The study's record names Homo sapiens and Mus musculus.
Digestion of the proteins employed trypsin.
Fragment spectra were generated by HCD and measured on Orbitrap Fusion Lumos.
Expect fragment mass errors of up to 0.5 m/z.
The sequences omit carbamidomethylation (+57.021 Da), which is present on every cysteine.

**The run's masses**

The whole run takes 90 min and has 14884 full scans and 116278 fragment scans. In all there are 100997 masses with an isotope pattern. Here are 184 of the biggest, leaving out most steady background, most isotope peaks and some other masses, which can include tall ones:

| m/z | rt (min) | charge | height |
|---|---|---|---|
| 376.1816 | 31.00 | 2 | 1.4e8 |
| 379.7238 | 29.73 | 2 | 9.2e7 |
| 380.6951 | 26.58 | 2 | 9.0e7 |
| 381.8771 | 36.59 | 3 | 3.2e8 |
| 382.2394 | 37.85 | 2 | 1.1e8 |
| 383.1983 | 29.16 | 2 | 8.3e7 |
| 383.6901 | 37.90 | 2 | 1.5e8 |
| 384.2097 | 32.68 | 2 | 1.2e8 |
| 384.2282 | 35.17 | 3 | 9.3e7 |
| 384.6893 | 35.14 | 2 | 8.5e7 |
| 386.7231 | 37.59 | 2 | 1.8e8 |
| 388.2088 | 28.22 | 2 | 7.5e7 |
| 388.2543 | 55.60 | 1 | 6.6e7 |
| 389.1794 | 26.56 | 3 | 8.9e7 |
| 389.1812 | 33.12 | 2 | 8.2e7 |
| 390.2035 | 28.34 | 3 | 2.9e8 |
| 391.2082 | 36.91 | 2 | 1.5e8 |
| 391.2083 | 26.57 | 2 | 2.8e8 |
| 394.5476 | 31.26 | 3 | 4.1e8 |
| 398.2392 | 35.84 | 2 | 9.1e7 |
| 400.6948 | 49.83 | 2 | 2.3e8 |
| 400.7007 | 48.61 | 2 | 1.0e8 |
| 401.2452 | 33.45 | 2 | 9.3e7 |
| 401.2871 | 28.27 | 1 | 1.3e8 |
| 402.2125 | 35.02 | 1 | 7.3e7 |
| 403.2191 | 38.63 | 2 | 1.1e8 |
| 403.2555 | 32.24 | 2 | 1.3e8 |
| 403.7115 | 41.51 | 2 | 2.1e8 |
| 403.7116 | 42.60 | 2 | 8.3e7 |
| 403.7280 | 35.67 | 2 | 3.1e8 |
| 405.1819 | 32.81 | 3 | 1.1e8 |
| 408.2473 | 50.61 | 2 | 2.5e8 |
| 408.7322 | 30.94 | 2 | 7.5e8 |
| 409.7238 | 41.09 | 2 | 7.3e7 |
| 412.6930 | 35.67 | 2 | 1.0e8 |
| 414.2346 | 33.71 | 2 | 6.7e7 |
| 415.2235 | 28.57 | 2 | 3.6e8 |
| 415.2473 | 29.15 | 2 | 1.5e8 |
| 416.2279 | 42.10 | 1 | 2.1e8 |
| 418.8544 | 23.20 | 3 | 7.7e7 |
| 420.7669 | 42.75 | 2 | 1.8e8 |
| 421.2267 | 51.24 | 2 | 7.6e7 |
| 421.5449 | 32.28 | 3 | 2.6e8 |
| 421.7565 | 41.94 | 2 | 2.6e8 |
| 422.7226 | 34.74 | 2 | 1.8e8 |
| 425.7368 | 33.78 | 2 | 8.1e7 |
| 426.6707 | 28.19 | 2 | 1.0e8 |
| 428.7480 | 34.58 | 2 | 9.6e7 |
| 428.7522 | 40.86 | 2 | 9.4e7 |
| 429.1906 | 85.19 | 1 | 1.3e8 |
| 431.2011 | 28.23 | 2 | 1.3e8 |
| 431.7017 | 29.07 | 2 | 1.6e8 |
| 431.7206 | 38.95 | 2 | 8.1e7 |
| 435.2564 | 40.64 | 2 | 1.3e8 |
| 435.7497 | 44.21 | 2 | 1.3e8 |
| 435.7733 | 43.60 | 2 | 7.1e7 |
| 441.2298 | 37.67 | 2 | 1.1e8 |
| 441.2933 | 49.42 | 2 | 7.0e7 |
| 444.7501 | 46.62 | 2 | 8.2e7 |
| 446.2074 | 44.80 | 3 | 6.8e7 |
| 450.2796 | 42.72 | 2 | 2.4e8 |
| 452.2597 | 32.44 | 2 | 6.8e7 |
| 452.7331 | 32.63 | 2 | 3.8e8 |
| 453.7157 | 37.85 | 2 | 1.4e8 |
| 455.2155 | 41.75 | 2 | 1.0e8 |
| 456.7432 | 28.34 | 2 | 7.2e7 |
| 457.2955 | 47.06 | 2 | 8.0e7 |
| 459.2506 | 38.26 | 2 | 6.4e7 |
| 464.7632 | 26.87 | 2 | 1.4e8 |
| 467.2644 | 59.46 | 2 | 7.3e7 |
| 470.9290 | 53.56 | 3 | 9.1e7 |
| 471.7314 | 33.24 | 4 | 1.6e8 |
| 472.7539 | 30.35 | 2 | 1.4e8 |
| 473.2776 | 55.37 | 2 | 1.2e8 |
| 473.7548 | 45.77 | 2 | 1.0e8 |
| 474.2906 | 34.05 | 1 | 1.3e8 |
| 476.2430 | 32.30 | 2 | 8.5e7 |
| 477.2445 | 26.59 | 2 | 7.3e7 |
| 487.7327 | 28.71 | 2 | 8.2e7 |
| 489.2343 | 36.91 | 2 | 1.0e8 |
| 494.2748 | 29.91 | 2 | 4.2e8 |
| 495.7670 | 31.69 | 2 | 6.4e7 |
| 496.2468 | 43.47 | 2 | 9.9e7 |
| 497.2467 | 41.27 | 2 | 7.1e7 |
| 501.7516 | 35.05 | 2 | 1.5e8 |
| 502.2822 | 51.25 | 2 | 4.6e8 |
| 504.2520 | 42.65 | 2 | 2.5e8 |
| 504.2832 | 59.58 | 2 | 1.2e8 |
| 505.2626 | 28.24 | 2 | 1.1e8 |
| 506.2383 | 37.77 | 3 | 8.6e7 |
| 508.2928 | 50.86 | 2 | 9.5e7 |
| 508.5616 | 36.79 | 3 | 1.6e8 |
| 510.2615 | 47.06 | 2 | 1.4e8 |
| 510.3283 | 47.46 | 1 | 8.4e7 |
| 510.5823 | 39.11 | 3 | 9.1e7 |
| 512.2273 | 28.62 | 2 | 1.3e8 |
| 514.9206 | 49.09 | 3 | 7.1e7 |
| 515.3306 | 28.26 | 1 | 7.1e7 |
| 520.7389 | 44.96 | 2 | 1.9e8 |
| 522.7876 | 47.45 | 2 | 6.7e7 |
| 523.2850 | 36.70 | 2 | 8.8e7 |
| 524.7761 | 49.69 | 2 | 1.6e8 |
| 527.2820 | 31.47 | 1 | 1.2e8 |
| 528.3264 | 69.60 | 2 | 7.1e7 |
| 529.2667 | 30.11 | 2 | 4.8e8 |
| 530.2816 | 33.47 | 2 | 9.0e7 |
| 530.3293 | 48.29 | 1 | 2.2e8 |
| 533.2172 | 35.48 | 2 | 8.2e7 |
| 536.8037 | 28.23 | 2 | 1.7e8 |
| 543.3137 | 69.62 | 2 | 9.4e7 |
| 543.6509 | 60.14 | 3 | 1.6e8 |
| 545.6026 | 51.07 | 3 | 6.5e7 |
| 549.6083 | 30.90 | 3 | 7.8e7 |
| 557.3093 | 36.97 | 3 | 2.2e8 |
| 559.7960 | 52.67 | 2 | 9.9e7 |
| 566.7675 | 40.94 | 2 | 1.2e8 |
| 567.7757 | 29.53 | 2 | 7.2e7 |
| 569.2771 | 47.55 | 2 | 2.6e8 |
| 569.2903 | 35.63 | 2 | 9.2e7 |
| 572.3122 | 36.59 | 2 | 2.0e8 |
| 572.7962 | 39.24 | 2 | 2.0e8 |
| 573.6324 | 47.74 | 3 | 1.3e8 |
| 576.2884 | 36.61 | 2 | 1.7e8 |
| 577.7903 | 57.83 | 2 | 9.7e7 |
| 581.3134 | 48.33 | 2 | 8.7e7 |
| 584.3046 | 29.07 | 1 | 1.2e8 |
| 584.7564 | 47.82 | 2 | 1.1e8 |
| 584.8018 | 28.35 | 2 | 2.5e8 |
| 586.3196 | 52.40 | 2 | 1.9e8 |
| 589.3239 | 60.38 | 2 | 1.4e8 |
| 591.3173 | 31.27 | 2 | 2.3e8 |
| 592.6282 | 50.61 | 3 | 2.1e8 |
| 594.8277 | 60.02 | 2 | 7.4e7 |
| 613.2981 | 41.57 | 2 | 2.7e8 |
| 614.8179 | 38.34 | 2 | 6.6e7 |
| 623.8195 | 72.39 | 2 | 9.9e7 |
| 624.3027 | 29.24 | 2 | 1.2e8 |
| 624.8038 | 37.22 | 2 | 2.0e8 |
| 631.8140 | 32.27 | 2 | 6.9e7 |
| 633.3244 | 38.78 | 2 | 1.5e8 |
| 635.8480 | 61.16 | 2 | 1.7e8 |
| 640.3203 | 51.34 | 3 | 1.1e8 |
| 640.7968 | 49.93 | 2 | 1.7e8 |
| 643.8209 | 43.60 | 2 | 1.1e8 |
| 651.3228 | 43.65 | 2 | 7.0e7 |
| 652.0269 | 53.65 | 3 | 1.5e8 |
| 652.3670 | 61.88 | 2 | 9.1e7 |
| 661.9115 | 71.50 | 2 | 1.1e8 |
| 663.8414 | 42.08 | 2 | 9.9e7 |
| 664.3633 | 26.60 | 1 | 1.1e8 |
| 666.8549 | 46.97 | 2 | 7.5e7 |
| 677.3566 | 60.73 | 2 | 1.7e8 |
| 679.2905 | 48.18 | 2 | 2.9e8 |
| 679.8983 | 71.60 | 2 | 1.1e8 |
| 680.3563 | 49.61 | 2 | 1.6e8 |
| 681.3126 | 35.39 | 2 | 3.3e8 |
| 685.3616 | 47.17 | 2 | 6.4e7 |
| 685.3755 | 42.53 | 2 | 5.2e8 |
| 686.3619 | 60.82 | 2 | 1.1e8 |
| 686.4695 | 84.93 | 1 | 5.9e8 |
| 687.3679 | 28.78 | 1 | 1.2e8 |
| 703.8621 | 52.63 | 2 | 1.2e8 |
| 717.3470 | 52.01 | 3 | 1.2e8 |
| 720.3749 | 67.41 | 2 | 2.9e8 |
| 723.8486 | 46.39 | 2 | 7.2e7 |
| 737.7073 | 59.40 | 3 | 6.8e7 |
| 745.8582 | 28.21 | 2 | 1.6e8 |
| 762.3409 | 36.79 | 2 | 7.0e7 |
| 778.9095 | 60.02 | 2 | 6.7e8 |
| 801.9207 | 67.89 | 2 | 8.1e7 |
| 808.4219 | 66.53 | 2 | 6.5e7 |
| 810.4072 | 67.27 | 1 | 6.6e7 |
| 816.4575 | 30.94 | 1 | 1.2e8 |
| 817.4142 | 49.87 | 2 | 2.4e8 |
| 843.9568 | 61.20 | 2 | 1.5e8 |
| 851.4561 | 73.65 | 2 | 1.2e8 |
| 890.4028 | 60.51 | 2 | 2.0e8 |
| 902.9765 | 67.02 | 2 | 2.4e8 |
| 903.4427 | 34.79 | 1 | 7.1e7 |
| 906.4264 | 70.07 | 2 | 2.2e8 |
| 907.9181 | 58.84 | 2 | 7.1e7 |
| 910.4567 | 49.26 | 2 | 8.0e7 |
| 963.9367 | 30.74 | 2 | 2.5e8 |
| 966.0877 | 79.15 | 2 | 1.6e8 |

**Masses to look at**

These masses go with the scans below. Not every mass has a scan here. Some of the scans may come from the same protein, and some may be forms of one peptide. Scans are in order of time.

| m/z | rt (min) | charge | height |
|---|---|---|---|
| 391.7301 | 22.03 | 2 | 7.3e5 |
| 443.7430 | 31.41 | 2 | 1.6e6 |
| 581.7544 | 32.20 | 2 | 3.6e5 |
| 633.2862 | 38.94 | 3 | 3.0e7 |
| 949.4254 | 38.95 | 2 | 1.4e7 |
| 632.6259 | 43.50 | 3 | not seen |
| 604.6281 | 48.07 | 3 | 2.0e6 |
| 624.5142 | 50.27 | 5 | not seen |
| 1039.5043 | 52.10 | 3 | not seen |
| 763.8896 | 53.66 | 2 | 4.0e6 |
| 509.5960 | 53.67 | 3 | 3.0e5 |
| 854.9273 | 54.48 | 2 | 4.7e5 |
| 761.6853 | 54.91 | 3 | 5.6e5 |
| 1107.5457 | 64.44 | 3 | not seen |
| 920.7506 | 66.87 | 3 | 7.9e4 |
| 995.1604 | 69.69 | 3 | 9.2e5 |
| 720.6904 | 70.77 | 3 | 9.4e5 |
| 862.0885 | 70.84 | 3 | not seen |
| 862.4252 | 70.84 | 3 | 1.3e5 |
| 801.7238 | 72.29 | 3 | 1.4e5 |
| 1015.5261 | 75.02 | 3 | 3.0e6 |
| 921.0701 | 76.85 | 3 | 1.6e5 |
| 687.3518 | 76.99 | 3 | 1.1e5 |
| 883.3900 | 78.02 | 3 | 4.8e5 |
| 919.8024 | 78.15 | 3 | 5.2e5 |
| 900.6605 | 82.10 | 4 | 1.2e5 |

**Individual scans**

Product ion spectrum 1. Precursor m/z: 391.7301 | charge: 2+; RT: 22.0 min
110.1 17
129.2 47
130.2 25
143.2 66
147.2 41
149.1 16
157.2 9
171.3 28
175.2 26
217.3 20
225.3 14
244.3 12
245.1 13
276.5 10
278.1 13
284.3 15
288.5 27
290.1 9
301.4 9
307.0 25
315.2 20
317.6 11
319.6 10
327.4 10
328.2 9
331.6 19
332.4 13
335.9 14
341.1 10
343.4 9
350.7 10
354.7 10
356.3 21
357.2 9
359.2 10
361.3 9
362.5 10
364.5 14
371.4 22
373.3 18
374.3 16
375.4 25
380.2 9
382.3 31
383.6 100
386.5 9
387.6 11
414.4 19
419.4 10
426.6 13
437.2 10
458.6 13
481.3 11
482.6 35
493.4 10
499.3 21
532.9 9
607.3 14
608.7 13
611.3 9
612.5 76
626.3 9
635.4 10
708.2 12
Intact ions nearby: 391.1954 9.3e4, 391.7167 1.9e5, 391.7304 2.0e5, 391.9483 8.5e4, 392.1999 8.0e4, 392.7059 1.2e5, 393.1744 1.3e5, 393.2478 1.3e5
Peak identities:
147.2 → y1 +K
371.4 → y3 +SH
499.3 → y4 +Q
612.5 → y5 +L
171.3 → b2 +AV
129.2 → y1-H2O
143.2 → a2
284.3 → y2 or b3
382.3 → parent-H2O++
110.1 → imm(H)
Top candidate: AVLQSHK
Assignment confidence: very high, 99%
From: Tudor domain-containing protein 7 (Tdrd7, Q8K1H1)

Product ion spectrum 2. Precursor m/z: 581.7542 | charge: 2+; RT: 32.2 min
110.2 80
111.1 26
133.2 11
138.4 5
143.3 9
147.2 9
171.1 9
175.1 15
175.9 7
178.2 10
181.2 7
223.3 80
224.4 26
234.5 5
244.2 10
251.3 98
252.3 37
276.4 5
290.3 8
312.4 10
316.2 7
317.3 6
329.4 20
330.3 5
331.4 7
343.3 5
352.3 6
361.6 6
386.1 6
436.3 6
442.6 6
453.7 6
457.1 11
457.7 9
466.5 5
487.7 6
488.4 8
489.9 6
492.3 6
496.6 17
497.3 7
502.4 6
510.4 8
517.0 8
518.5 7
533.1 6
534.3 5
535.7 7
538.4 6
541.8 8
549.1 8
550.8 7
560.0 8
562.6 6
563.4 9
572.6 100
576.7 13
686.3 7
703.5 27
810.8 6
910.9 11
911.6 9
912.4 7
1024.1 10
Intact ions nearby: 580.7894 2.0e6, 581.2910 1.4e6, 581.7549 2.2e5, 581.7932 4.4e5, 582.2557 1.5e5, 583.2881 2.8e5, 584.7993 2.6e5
Peak identities:
175.1 → y1 +R
329.4 → y3 +PG
703.5 → y6 +MDQ
352.3 → y6++
171.1 → b2 +VA
331.4 → b3 +C
312.4 → y3-NH3
143.3 → a2
563.4 → a5
Top candidate: VACEMDQPGR
Assignment confidence: very high, 99%
From: Fascin-2 (Fscn2, Q32M02)

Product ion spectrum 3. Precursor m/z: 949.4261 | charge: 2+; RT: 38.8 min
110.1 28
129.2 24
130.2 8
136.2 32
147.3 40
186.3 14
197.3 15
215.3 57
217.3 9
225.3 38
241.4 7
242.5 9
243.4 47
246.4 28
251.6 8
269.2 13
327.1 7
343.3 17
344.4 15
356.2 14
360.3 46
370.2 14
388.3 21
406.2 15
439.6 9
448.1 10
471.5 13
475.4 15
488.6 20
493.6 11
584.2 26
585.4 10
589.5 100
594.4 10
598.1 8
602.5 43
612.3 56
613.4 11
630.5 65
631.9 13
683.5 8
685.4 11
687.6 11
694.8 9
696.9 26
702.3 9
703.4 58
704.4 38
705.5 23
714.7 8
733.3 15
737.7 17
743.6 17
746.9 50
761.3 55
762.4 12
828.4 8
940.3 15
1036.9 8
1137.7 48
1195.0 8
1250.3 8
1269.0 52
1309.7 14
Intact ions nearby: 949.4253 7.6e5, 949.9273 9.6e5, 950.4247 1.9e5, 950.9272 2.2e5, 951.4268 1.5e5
Peak identities:
147.3 → y1 +K
246.4 → y2 +V
360.3 → y3 +N
488.6 → y4 +Q
589.5 → y5 +T
1137.7 → y10
703.4 → y12++ +HM
746.9 → y13++ +S
243.4 → b2 +EI
406.2 → b3 +Y
630.5 → b5 +SH
598.1 → b10++
1309.7 → b11 +D
129.2 → y1-H2O
343.3 → y3-NH3
471.5 → y4-NH3
687.6 → y6-NH3
225.3 → b2-H2O
388.3 → b3-H2O
475.4 → b4-H2O
743.6 → b6-H2O
215.3 → a2
602.5 → a5
110.1 → imm(H)
136.2 → imm(Y)
Top candidate: EIYSHMTCATDTQNVK
Assignment confidence: very high, 99%
From: Guanine nucleotide-binding protein G(t) subunit alpha-1 (Gnat1, P20612) (or a close relative)

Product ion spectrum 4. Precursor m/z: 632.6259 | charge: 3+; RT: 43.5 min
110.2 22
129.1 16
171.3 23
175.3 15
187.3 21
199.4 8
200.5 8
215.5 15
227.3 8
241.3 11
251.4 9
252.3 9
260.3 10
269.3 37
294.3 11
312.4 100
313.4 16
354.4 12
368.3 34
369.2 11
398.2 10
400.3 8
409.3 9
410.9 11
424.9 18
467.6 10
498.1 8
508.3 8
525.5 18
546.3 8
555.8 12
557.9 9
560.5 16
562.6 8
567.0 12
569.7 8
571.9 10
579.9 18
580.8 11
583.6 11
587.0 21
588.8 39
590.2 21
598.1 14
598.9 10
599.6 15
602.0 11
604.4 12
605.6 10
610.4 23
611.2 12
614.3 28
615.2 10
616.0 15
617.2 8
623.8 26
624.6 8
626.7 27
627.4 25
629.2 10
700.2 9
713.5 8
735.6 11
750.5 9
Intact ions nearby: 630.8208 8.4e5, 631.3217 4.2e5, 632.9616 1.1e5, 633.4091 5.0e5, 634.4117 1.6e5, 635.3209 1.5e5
Peak identities:
175.3 → y1 +R
312.4 → y2 +H
700.2 → y5 +ICN(deam)
269.3 → b2 +MH
398.2 → b3 +E
368.3 → b6++ +SLH
424.9 → b7++ +L
241.3 → a2
294.3 → y2-H2O or y4++
735.6 → b12++ or b6
110.2 → imm(H)
Top candidate: MHESLHLFNSICN(deam)HR
Assignment confidence: high, 95%
From: Guanine nucleotide-binding protein G(t) subunit alpha-1 (Gnat1, P20612)

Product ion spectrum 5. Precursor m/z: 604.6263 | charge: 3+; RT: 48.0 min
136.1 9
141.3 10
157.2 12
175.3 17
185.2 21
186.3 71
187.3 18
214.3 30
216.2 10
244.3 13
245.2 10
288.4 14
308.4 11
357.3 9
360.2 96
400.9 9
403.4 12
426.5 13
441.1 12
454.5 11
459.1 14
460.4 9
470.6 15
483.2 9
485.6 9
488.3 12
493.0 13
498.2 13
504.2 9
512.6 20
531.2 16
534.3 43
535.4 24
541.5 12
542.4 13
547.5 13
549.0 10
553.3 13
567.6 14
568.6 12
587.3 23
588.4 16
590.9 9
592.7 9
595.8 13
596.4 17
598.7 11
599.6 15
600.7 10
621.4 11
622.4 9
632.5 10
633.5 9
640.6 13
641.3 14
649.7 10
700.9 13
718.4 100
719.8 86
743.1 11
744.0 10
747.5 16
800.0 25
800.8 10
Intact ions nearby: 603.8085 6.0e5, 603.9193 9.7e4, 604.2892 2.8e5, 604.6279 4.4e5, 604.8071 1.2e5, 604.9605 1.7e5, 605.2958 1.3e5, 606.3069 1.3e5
Peak identities: nothing assigned
Top candidate: not identified

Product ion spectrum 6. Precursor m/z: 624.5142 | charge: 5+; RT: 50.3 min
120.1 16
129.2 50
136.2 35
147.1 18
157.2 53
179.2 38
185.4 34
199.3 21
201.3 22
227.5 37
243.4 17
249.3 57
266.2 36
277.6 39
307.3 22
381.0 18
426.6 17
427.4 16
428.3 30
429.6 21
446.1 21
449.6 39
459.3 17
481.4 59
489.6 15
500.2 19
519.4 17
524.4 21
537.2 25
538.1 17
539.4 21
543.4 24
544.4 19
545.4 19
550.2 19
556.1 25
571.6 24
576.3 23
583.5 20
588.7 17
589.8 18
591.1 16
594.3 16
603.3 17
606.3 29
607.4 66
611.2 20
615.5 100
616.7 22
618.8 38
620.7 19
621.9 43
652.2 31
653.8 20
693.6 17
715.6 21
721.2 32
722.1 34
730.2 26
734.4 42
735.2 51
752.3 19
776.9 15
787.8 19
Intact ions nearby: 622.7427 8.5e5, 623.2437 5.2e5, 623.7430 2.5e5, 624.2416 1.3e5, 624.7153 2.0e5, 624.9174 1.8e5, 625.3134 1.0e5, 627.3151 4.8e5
Peak identities: nothing assigned
Top candidate: none found

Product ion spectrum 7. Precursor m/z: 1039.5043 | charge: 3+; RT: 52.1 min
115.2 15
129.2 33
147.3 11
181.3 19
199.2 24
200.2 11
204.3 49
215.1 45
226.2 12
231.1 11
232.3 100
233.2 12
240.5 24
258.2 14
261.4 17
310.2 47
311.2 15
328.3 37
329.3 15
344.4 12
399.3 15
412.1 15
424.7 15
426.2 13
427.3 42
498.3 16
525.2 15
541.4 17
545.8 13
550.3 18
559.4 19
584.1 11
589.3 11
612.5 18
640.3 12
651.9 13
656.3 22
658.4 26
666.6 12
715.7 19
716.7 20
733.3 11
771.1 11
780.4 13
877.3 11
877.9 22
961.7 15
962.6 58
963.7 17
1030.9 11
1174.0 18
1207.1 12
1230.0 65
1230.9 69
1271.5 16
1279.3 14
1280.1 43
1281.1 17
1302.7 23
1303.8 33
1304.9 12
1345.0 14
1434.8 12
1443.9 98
Peak identities:
147.3 → y1 +K
261.4 → y2 +N
612.5 → y5 +SYT
1302.7 → y12
1230.0 → y22++
1279.3 → y23++ +V
962.6 → y26+++ +PTE
232.3 → b2 +AC
559.4 → b5 +PTE
658.4 → b6 +V
129.2 → y1-H2O
344.4 → y3-H2O
541.4 → b5-H2O
204.3 → a2
780.4 → y7 or y14++
Top candidate: ACPTEVNDNLNQTVEKPNITPPASYTNK picked at isotope +1
Assignment confidence: very low, 25%
Could also be: ACPTEVNDNLN(deam)QTVEKPNITPPASYTNK - very low, 15%; ACPTEVN(deam)DNLNQTVEKPNITPPASYTNK - very low, 15%; ACPTEVNDN(deam)LNQTVEKPNITPPASYTNK - very low, 15%
From: Tudor domain-containing protein 7 (Tdrd7, Q8K1H1), if the peptide is right

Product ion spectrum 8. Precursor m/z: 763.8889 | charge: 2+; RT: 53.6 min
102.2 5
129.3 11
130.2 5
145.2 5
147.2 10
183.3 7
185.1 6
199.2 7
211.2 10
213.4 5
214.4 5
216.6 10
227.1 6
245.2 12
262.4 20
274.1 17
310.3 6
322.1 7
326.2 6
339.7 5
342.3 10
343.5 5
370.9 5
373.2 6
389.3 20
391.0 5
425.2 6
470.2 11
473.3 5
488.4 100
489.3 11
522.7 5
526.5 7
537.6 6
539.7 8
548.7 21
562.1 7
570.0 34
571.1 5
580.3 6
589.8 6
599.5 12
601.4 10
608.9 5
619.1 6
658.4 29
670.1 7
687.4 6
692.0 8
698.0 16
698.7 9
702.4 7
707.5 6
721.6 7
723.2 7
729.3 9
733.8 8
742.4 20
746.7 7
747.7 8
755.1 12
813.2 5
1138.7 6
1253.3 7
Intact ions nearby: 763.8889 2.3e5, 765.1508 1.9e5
Peak identities:
147.2 → y1 +K
262.4 → y2 +D
488.4 → y4 +PE
601.4 → y5 +I
658.4 → y6 +G
1138.7 → y10
570.0 → y10++
692.0 → y12++ +ED
145.2 → b2 +SG
274.1 → b3 +E
389.3 → b4 +D
599.5 → b6 +PL
129.3 → y1-H2O
245.2 → y2-NH3
373.2 → y3-H2O
470.2 → y4-H2O
755.1 → parent-H2O++
489.3 → y4 M+1
Top candidate: SGEDPLVK(carb)GIPEDK
Assignment confidence: high, 90%
From: Guanine nucleotide-binding protein G(T) subunit gamma-T1 (Gngt1, Q61012) (or a close relative)

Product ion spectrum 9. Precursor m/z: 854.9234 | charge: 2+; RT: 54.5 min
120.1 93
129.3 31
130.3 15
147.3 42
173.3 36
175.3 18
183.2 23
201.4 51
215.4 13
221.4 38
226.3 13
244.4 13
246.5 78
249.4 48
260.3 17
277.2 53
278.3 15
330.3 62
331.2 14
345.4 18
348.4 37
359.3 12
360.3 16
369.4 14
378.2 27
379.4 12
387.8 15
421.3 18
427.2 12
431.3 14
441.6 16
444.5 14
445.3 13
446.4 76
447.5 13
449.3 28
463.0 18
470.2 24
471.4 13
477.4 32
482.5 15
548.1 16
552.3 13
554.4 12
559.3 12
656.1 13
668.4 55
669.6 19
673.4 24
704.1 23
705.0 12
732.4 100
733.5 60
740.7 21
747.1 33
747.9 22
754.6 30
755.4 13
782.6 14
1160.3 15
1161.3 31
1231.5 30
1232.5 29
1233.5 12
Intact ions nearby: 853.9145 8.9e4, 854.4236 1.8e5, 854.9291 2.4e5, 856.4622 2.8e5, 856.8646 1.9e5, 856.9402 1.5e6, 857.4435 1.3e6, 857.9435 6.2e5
Peak identities:
147.3 → y1 +K
246.5 → y2 +V
345.4 → y3 +V
446.4 → y4 +T
559.3 → y5 +I
673.4 → y6 +N
1231.5 → y11
754.6 → y13++ +FE
201.4 → b2 +VT
348.4 → b3 +F
477.4 → b4 +E
129.3 → y1-H2O
183.2 → b2-H2O
330.3 → b3-H2O
173.3 → a2
449.3 → a4
120.1 → imm(F)
447.5 → y4 M+1
1232.5 → y11 M+1
Top candidate: VTFEADENENITVVK picked at isotope +1
Assignment confidence: moderate, 70%
Could also be: VTFEADEN(deam)ENITVVK - very low, 15%
From: MICOS complex subunit Mic19 (Chchd3, Q9CRB9)

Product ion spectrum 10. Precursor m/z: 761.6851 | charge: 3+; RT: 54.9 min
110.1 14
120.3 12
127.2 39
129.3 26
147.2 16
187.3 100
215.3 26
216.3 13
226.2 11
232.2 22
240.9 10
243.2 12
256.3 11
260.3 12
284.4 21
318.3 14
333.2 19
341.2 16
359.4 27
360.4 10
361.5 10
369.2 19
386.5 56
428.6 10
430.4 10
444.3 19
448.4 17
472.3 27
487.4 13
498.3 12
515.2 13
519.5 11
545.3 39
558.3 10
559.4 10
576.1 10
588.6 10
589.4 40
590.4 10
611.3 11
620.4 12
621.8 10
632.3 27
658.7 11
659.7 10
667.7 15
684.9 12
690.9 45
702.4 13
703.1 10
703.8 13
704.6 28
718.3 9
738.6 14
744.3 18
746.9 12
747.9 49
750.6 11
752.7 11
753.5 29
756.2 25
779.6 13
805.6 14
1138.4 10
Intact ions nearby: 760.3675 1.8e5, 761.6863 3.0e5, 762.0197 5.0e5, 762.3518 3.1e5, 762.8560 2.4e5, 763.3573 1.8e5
Against scan 3, the neutral mass is about 385.20 Da heavier. Shared peaks include that scan's y1, y5, y12++ and y13++.
Peak identities:
147.2 → y1 +K
589.4 → y5
704.6 → y6 +D
805.6 → y7 +T
703.8 → y12++
746.9 → y13++ +S
215.3 → b2 +DV
386.5 → b3 +K(carb)
129.3 → y1-H2O
187.3 → a2
110.1 → imm(H)
590.4 → y5 M+1
Top candidate: DVK(carb)EIYSHMTCATDTQNVK
Assignment confidence: high, 90%
From: Guanine nucleotide-binding protein G(t) subunit alpha-1 (Gnat1, P20612) (or a close relative)

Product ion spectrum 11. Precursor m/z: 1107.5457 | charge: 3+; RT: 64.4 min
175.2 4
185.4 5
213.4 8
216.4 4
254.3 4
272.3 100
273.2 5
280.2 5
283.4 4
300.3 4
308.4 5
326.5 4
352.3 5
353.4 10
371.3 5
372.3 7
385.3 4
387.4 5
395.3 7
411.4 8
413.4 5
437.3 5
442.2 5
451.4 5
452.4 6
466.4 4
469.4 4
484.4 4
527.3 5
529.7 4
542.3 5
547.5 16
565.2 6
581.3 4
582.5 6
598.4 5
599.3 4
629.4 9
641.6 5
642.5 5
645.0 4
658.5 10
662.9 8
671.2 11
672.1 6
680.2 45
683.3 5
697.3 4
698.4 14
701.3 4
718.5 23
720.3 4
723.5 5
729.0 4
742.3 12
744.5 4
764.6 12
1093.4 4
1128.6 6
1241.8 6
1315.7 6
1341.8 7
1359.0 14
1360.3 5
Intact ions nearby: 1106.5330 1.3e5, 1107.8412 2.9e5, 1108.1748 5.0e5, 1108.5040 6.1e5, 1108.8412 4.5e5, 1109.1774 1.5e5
Peak identities:
372.3 → y3 +KPK
662.9 → y12++
698.4 → y13++ +A
742.3 → y20+++
371.3 → b4
484.4 → b5 +L
1341.8 → b13
671.2 → b13++
598.4 → y5-NH3
581.3 → b6-H2O
723.5 → b8-H2O
272.3 → a3
Top candidate: VQ(deam)AALDAALQDEDEIQVDASSFESTASRKPK
Assignment confidence: high, 85%
From: Kinesin-like protein KIF3B (Kif3b, Q61771)

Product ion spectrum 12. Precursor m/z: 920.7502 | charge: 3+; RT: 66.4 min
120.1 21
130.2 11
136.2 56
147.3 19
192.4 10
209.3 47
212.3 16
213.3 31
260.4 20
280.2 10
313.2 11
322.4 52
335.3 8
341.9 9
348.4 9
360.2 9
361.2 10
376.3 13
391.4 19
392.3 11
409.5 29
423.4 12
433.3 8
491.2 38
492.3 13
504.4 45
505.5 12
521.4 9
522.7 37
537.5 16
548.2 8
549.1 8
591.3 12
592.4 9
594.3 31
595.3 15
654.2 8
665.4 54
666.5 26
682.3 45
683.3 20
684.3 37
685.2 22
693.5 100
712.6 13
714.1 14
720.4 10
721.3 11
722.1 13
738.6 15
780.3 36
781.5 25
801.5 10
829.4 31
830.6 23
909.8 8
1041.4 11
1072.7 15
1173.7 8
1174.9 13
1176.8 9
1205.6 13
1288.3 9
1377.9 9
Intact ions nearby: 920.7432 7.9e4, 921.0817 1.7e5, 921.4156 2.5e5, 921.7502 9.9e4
Peak identities:
147.3 → y1 +K
260.4 → y2 +I
423.4 → y3 +Y
212.3 → y3++
537.5 → y4 +N
594.3 → y5 +G
665.4 → y6 +A
780.3 → y7 +D
1072.7 → y9 +YE
1173.7 → y10 +T
721.3 → y13++ +GPN
209.3 → b2 +AH
322.4 → b3 +L
409.5 → b4 +S
522.7 → b5 +I
682.3 → b6 +C
341.9 → b6++
829.4 → b7 +F
521.4 → b9++ +PD
130.2 → y1-NH3
504.4 → b5-H2O
801.5 → a7
909.8 → y8 or y16-NH3++
1176.8 → y20++ or a10
120.1 → imm(F)
136.2 → imm(Y)
505.5 → b5-H2O M+1
595.3 → y5 M+1
666.5 → y6 M+1
683.3 → b6 M+1
Top candidate: AHLSICFPDYDGPNTYEDAGNYIK
Assignment confidence: very high, 99%
From: Guanine nucleotide-binding protein G(t) subunit alpha-1 (Gnat1, P20612)

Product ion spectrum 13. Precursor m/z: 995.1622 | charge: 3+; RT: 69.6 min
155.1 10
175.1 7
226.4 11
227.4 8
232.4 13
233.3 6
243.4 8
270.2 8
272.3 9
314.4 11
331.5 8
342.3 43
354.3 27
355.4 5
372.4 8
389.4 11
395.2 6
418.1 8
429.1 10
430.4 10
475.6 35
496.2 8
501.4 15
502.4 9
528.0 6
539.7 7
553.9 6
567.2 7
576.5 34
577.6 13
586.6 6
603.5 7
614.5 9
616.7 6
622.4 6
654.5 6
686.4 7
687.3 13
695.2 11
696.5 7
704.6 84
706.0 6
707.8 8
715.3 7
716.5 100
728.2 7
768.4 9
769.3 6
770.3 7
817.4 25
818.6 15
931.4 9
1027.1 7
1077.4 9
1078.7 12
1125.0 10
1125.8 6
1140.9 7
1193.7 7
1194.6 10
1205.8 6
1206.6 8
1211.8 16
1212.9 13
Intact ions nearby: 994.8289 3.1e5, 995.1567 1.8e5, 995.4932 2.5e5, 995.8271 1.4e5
Peak identities:
232.4 → y2 +GR
331.5 → y3 +V
475.6 → y5 +GS
576.5 → y6 +T
704.6 → y7 +Q
539.7 → y10++ +FLI
1205.8 → y11 +Q
272.3 → b3 +GLT
1211.8 → b11
314.4 → y3-NH3
614.5 → b6-NH3
577.6 → y6 M+1
1212.9 → b11 M+1
Top candidate: GLTMLDHEQVSPEDPGAQFLIQTGSVGR picked at isotope +1
Assignment confidence: moderate, 65%
Could also be: GLTMLDHEQVSPEDPGAQ(deam)FLIQTGSVGR - very low, 10%
From: SUMO-activating enzyme subunit 1 (Sae1, Q9R1T2), if the peptide is right

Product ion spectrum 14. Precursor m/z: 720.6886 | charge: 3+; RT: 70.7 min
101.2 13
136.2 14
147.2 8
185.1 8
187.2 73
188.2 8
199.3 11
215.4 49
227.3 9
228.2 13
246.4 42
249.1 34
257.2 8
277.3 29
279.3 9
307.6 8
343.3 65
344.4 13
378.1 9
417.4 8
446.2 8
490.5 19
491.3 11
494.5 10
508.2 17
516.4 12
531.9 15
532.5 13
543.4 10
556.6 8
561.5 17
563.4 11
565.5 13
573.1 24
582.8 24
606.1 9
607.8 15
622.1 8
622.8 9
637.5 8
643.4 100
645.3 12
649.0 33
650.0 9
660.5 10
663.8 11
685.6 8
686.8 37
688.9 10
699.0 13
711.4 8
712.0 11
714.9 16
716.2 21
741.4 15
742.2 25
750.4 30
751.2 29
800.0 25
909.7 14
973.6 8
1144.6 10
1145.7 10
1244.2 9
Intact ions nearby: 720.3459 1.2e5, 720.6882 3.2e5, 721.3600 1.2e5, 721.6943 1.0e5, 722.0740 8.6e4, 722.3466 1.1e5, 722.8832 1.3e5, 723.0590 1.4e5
Peak identities:
246.4 → y2 +AR
645.3 → y5 +HFD
516.4 → y8++ +QEE
1144.6 → y9 +L
573.1 → y9++
622.8 → y10++ +V
686.8 → y11++ +Q
750.4 → y12++ +Q
800.0 → y13++ +V
215.4 → b2 +DV
343.3 → b3 +Q
490.5 → b4 +F
561.5 → b5 +A
660.5 → b6 +V
228.2 → y2-H2O
543.4 → b5-H2O
187.2 → a2
508.2 → y4 or b9++
643.4 → b6-NH3 or y16-H2O+++
Top candidate: DVQFAVQQVLQEEHFDAR picked at isotope +1
Assignment confidence: low, 55%
Could also be: DVQFAVQQVLQ(deam)EEHFDAR - very low, 15%; DVQFAVQQ(deam)VLQEEHFDAR - very low, 10%
From: Acylamino-acid-releasing enzyme (Apeh, Q8R146)

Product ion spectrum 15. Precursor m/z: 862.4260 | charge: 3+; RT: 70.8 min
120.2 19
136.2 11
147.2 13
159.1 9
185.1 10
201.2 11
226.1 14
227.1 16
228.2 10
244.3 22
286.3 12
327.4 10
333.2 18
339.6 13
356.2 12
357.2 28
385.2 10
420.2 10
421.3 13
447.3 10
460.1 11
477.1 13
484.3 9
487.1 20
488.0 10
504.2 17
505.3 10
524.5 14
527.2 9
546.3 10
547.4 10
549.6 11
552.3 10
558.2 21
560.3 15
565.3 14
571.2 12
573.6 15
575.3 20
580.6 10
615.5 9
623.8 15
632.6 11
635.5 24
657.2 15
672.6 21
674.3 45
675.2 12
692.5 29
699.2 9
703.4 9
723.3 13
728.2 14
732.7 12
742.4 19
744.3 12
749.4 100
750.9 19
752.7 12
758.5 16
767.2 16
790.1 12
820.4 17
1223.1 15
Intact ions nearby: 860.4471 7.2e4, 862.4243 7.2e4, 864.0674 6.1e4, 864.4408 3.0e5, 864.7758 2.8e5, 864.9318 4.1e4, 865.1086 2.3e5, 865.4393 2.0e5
Peak identities:
147.2 → y1 +K
333.2 → y2 +W
420.2 → y3 +S
477.1 → y4 +G
635.5 → y6 +SA
692.5 → y7 +G
749.4 → y8 +G
820.4 → y9 +A
244.3 → b2 +QD
357.2 → b3 +L
504.2 → b4 +F
575.3 → b5 +A
674.3 → b6 +V
732.7 → b14++
226.1 → b2-H2O
227.1 → b2-NH3
120.2 → imm(F)
159.1 → imm(W)
675.2 → b6 M+1
Top candidate: QDLFAVDTQTGSVTSLTAGGSAGSWK picked at isotope +1
Assignment confidence: very high, 98%
From: Acylamino-acid-releasing enzyme (Apeh, Q8R146)

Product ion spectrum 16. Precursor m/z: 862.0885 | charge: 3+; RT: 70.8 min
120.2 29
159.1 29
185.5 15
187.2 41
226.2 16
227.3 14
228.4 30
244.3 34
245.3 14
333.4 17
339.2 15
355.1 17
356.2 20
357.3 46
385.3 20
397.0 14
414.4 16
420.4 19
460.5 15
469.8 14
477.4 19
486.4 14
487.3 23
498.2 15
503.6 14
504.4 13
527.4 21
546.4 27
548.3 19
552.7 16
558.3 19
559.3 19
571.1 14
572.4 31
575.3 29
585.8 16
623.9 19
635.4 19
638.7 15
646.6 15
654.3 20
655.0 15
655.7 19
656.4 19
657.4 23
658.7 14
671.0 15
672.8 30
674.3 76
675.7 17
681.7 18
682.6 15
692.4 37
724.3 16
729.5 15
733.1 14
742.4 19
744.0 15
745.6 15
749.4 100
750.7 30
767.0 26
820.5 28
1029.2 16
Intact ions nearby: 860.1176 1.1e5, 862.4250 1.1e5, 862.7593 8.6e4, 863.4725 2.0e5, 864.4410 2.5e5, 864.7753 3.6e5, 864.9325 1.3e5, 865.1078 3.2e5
Peak identities:
333.4 → y2 +WK
420.4 → y3 +S
477.4 → y4 +G
548.3 → y5 +A
635.4 → y6 +S
692.4 → y7 +G
749.4 → y8 +G
820.5 → y9 +A
244.3 → b2 +QD
357.3 → b3 +L
575.3 → b5 +FA
674.3 → b6 +V
226.2 → b2-H2O
339.2 → b3-H2O
486.4 → b4-H2O
487.3 → b4-NH3
558.3 → b5-NH3
656.4 → b6-H2O
657.4 → b6-NH3
120.2 → imm(F)
159.1 → imm(W)
Top candidate: QDLFAVDTQTGSVTSLTAGGSAGSWK
Assignment confidence: very high, 99%
From: Acylamino-acid-releasing enzyme (Apeh, Q8R146)

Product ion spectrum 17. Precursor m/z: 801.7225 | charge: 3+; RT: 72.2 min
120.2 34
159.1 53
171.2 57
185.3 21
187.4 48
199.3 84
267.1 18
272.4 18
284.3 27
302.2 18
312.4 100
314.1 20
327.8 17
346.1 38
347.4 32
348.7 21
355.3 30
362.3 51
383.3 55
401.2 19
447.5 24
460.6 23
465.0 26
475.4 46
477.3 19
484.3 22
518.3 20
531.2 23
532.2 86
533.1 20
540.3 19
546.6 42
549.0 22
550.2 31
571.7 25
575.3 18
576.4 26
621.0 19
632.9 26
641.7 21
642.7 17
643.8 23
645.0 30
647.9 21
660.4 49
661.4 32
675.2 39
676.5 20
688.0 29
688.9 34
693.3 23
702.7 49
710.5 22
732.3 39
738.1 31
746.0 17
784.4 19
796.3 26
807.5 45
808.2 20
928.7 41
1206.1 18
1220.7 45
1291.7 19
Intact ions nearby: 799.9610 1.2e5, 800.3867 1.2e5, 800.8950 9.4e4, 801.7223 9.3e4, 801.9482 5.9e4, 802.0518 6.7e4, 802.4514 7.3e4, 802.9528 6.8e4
Peak identities:
347.4 → y3 +SLK
475.4 → y4 +Q
660.4 → y6 +QG
807.5 → y7 +F
187.4 → b2 +SV
302.2 → b3 +D
284.3 → b3-H2O
647.9 → b12-H2O++
676.5 → b13-H2O++
159.1 → a2
532.2 → y5 or b5
120.2 → imm(F)
Top candidate: SVDETTQAM(ox)AFDGIIFQGQSLK picked at isotope +1
Assignment confidence: high, 85%
From: Splicing factor U2AF 65 kDa subunit (U2af2, P26369)

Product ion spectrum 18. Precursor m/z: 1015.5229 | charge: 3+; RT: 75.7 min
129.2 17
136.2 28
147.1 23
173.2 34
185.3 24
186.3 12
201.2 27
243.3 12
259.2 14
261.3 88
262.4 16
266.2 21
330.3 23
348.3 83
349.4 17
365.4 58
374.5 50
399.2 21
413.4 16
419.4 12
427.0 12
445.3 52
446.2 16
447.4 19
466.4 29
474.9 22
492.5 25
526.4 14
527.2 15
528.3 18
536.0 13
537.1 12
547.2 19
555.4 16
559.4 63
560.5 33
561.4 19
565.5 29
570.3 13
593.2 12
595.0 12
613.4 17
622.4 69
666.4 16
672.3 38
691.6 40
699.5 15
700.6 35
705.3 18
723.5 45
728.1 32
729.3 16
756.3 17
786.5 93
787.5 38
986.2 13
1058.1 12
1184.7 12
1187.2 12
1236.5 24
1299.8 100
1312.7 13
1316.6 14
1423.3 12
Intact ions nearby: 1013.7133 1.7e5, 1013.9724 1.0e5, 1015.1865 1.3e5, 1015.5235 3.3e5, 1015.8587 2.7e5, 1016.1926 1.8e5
Peak identities:
147.1 → y1 +K
261.3 → y2 +N
374.5 → y3 +I
445.3 → y4 +A
559.4 → y5 +N
672.3 → y6 +L
201.2 → b2 +TV
466.4 → b5 +PPA
565.5 → b6 +V
666.4 → b7 +T
723.5 → b8 +G
1187.2 → b24++
129.2 → y1-H2O
243.3 → y2-H2O
173.2 → a2
1299.8 → a14 or y12-NH3
446.2 → y4 M+1
Top candidate: TVPPAVTGVTFLSGGQSEEEASIN(deam)LNAINK
Assignment confidence: moderate, 65%
Could also be: TVPPAVTGVTFLSGGQSEEEASINLNAINK picked at isotope +1 - very low, 10%
From: Fructose-bisphosphate aldolase A (Aldoa, P05064), if the peptide is right

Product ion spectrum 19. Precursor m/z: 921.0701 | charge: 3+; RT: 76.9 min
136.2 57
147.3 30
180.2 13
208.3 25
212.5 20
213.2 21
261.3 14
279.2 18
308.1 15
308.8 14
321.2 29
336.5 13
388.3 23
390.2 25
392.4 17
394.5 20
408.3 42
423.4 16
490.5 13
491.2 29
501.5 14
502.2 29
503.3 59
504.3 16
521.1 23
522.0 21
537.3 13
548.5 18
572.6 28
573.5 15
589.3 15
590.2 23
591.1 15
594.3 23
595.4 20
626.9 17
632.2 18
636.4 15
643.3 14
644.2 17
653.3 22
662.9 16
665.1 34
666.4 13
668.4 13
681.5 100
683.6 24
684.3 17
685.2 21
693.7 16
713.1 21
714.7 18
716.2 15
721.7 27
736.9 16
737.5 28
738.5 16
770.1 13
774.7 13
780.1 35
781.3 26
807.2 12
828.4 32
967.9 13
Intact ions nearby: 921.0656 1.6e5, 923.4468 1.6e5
Peak identities: nothing assigned
Top candidate: unidentified

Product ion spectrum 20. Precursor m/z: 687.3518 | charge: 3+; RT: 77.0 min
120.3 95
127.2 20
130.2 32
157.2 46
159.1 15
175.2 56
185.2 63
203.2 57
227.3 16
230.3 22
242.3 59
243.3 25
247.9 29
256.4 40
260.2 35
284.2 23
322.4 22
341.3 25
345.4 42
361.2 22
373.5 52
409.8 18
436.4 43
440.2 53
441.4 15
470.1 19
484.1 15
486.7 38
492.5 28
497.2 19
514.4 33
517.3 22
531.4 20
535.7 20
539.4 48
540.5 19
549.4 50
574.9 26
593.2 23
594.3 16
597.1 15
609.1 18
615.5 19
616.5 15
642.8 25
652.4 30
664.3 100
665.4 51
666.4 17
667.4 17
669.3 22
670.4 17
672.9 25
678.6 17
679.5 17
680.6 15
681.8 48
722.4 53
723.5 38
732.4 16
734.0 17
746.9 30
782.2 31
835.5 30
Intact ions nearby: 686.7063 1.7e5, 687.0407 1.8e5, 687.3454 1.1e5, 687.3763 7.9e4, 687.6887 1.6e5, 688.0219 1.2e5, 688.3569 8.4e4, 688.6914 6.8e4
Peak identities:
175.2 → y1 +R
322.4 → y2 +F
436.4 → y3 +N
549.4 → y4 +L
835.5 → y6 +K(carb)D
535.7 → y8++ +SF
609.1 → y9++ +F
672.9 → y10++ +Q
203.2 → b2 +TT
260.2 → b3 +G
615.5 → b6 +IIE
157.2 → y1-H2O
681.8 → parent-H2O+++
120.3 → imm(F)
Top candidate: TTGIIETQFSFK(carb)DLNFR
Assignment confidence: high, 90%
From: Guanine nucleotide-binding protein G(t) subunit alpha-1 (Gnat1, P20612) (or a close relative)

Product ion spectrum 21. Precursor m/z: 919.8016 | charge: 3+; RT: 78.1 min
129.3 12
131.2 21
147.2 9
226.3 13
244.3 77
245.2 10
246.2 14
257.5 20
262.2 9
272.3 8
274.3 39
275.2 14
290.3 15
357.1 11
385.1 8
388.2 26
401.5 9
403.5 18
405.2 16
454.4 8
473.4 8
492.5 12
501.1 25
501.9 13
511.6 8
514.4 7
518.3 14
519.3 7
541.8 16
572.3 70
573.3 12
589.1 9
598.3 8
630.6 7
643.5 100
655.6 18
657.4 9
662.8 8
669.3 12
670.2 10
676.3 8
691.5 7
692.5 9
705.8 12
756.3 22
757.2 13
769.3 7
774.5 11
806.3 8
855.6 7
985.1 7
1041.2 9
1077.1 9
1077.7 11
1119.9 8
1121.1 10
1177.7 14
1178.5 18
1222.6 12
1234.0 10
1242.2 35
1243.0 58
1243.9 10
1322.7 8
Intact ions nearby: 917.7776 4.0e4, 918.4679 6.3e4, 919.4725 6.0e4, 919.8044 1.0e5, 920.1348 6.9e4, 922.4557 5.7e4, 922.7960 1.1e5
Peak identities:
147.2 → y1 +K
244.3 → y2 +P
541.8 → y9++
655.6 → y11++ +LD
806.3 → y14++ +SDV
1041.2 → y18++
1177.7 → y21++ +DSA
1242.2 → y22++ +E
274.3 → b2 +IC
518.3 → b4 +ED
676.3 → b6 +SA
129.3 → y1-H2O
226.3 → y2-H2O
246.2 → a2
403.5 → b3 or b7++
Top candidate: ICEDSAEILDSDVLDRPLNIMIPK picked at isotope +1
Assignment confidence: moderate, 80%
Could also be: ICEDSAEILDSDVLDRPLN(deam)IMIPK - very low, 5%
From: Transportin-1 (Tnpo1, Q8BFY9)

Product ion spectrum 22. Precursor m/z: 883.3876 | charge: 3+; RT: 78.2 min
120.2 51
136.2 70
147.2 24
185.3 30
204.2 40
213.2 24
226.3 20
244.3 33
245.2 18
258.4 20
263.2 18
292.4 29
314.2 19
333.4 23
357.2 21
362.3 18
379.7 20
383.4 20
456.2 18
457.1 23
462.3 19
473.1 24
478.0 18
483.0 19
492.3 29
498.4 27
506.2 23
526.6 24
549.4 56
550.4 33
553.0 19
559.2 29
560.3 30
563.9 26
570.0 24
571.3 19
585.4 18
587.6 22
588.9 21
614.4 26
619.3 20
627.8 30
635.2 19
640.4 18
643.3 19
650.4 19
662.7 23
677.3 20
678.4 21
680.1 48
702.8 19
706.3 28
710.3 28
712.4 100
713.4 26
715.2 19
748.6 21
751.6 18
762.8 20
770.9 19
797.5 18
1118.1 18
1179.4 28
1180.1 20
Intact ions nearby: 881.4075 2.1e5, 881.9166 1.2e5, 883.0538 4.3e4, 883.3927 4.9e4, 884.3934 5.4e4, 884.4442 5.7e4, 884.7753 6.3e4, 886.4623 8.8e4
Peak identities:
147.2 → y1 +K
204.2 → y2 +G
333.4 → y3 +E
462.3 → y4 +E
549.4 → y5 +S
712.4 → y6 +Y
244.3 → b2 +NE
677.3 → b6
680.1 → y11-H2O++
314.2 → b3-NH3
473.1 → b4-H2O
560.3 → b5-H2O
120.2 → imm(F)
136.2 → imm(Y)
713.4 → y6 M+1
Top candidate: NESCSVNYTTDFIYQLYSEEGK picked at isotope +1
Assignment confidence: very low, 30%
Could also be: NESCSVNYTTDFIYQ(deam)LYSEEGK - very low, 25%; N(deam)ESCSVNYTTDFIYQLYSEEGK - very low, 15%; NESCSVN(deam)YTTDFIYQLYSEEGK - very low, 15%
From: ATP-dependent 6-phosphofructokinase, platelet type (Pfkp, Q9WUA3)

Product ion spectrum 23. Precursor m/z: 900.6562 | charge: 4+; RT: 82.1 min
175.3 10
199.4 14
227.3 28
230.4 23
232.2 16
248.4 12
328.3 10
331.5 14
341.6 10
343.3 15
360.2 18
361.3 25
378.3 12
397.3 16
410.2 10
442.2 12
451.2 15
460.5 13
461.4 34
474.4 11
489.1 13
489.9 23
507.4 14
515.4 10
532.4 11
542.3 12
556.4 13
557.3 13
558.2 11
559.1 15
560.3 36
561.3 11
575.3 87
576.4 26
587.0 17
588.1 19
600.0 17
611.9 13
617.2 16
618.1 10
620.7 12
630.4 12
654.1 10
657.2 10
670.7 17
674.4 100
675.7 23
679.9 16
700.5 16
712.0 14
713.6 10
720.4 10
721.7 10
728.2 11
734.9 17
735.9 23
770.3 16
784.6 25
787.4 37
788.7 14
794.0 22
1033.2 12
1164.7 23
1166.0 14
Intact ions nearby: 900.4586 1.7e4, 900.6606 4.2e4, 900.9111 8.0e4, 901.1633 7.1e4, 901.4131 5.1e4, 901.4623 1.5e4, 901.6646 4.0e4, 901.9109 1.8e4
Peak identities:
175.3 → y1 +R
232.2 → y2 +G
360.2 → y3 +Q
461.4 → y4 +T
575.3 → y5 +N
674.4 → y6 +V
787.4 → y7 +L
1164.7 → y10 +MDM
361.3 → b3 +CSL
489.1 → b4 +Q
560.3 → b5 +A
617.2 → b6 +G
542.3 → b5-H2O
343.3 → y3-NH3 or b3-H2O
561.3 → b5 M+1
576.4 → y5 M+1
Top candidate: CSLQAGPGQNPESQGGPAPEMDNLMDMLVNTQGR
Assignment confidence: high, 90%
From: Purkinje cell protein 2 (Pcp2, P12660)

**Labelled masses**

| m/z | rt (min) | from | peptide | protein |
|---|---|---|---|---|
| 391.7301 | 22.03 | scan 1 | AVLQSHK | Tdrd7 |
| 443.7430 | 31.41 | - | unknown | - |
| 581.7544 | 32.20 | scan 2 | VACEMDQPGR | Fscn2 |
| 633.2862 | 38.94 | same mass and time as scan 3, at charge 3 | EIYSHMTCATDTQNVK | Gnat1 (or a close relative) |
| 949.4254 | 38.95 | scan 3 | EIYSHMTCATDTQNVK | Gnat1 (or a close relative) |
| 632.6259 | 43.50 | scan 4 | MHESLHLFNSICN(deam)HR | Gnat1 |
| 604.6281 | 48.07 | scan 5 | unknown | - |
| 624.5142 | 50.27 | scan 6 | unknown | - |
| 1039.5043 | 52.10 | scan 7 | ACPTEVNDNLNQTVEKPNITPPASYTNK picked at isotope +1 (only a guess) | Tdrd7, if the peptide is right |
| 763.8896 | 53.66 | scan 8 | SGEDPLVK(carb)GIPEDK | Gngt1 (or a close relative) |
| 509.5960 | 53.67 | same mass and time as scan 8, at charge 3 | SGEDPLVK(carb)GIPEDK | Gngt1 (or a close relative) |
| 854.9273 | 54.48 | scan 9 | VTFEADENENITVVK picked at isotope +1 (uncertain) | Chchd3 |
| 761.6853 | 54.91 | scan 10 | DVK(carb)EIYSHMTCATDTQNVK | Gnat1 (or a close relative) |
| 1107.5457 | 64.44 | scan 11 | VQ(deam)AALDAALQDEDEIQVDASSFESTASRKPK | Kif3b |
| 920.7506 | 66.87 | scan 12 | AHLSICFPDYDGPNTYEDAGNYIK | Gnat1 |
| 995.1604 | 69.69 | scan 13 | GLTMLDHEQVSPEDPGAQFLIQTGSVGR picked at isotope +1 (uncertain) | Sae1, if the peptide is right |
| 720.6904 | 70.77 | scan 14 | DVQFAVQQVLQEEHFDAR picked at isotope +1 (modification uncertain) | Apeh |
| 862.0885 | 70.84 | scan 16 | QDLFAVDTQTGSVTSLTAGGSAGSWK | Apeh |
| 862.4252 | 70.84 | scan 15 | QDLFAVDTQTGSVTSLTAGGSAGSWK picked at isotope +1 | Apeh |
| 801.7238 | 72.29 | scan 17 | SVDETTQAM(ox)AFDGIIFQGQSLK picked at isotope +1 | U2af2 |
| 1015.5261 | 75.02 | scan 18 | TVPPAVTGVTFLSGGQSEEEASIN(deam)LNAINK (uncertain) | Aldoa, if the peptide is right |
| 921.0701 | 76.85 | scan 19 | unknown | - |
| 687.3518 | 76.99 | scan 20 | TTGIIETQFSFK(carb)DLNFR | Gnat1 (or a close relative) |
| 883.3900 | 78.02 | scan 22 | NESCSVNYTTDFIYQLYSEEGK picked at isotope +1 (modification uncertain) | Pfkp |
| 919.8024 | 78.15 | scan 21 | ICEDSAEILDSDVLDRPLNIMIPK picked at isotope +1 (uncertain) | Tnpo1 |
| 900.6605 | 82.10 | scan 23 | CSLQAGPGQNPESQGGPAPEMDNLMDMLVNTQGR | Pcp2 |

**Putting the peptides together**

- Scans 3, 4, 10, 12 and 20: 5 peptides of Guanine nucleotide-binding protein G(t) subunit alpha-1 (Gnat1, P20612). These scans cover residues 177-193, 239-253, 277-300 and 311-329 of its 350 residues. 3 of the peptides could also come from a close relative.
- Scans 14, 15 and 16: 2 peptides of Acylamino-acid-releasing enzyme (Apeh, Q8R146). These scans cover residues 386-411 and 562-579 of its 732 residues.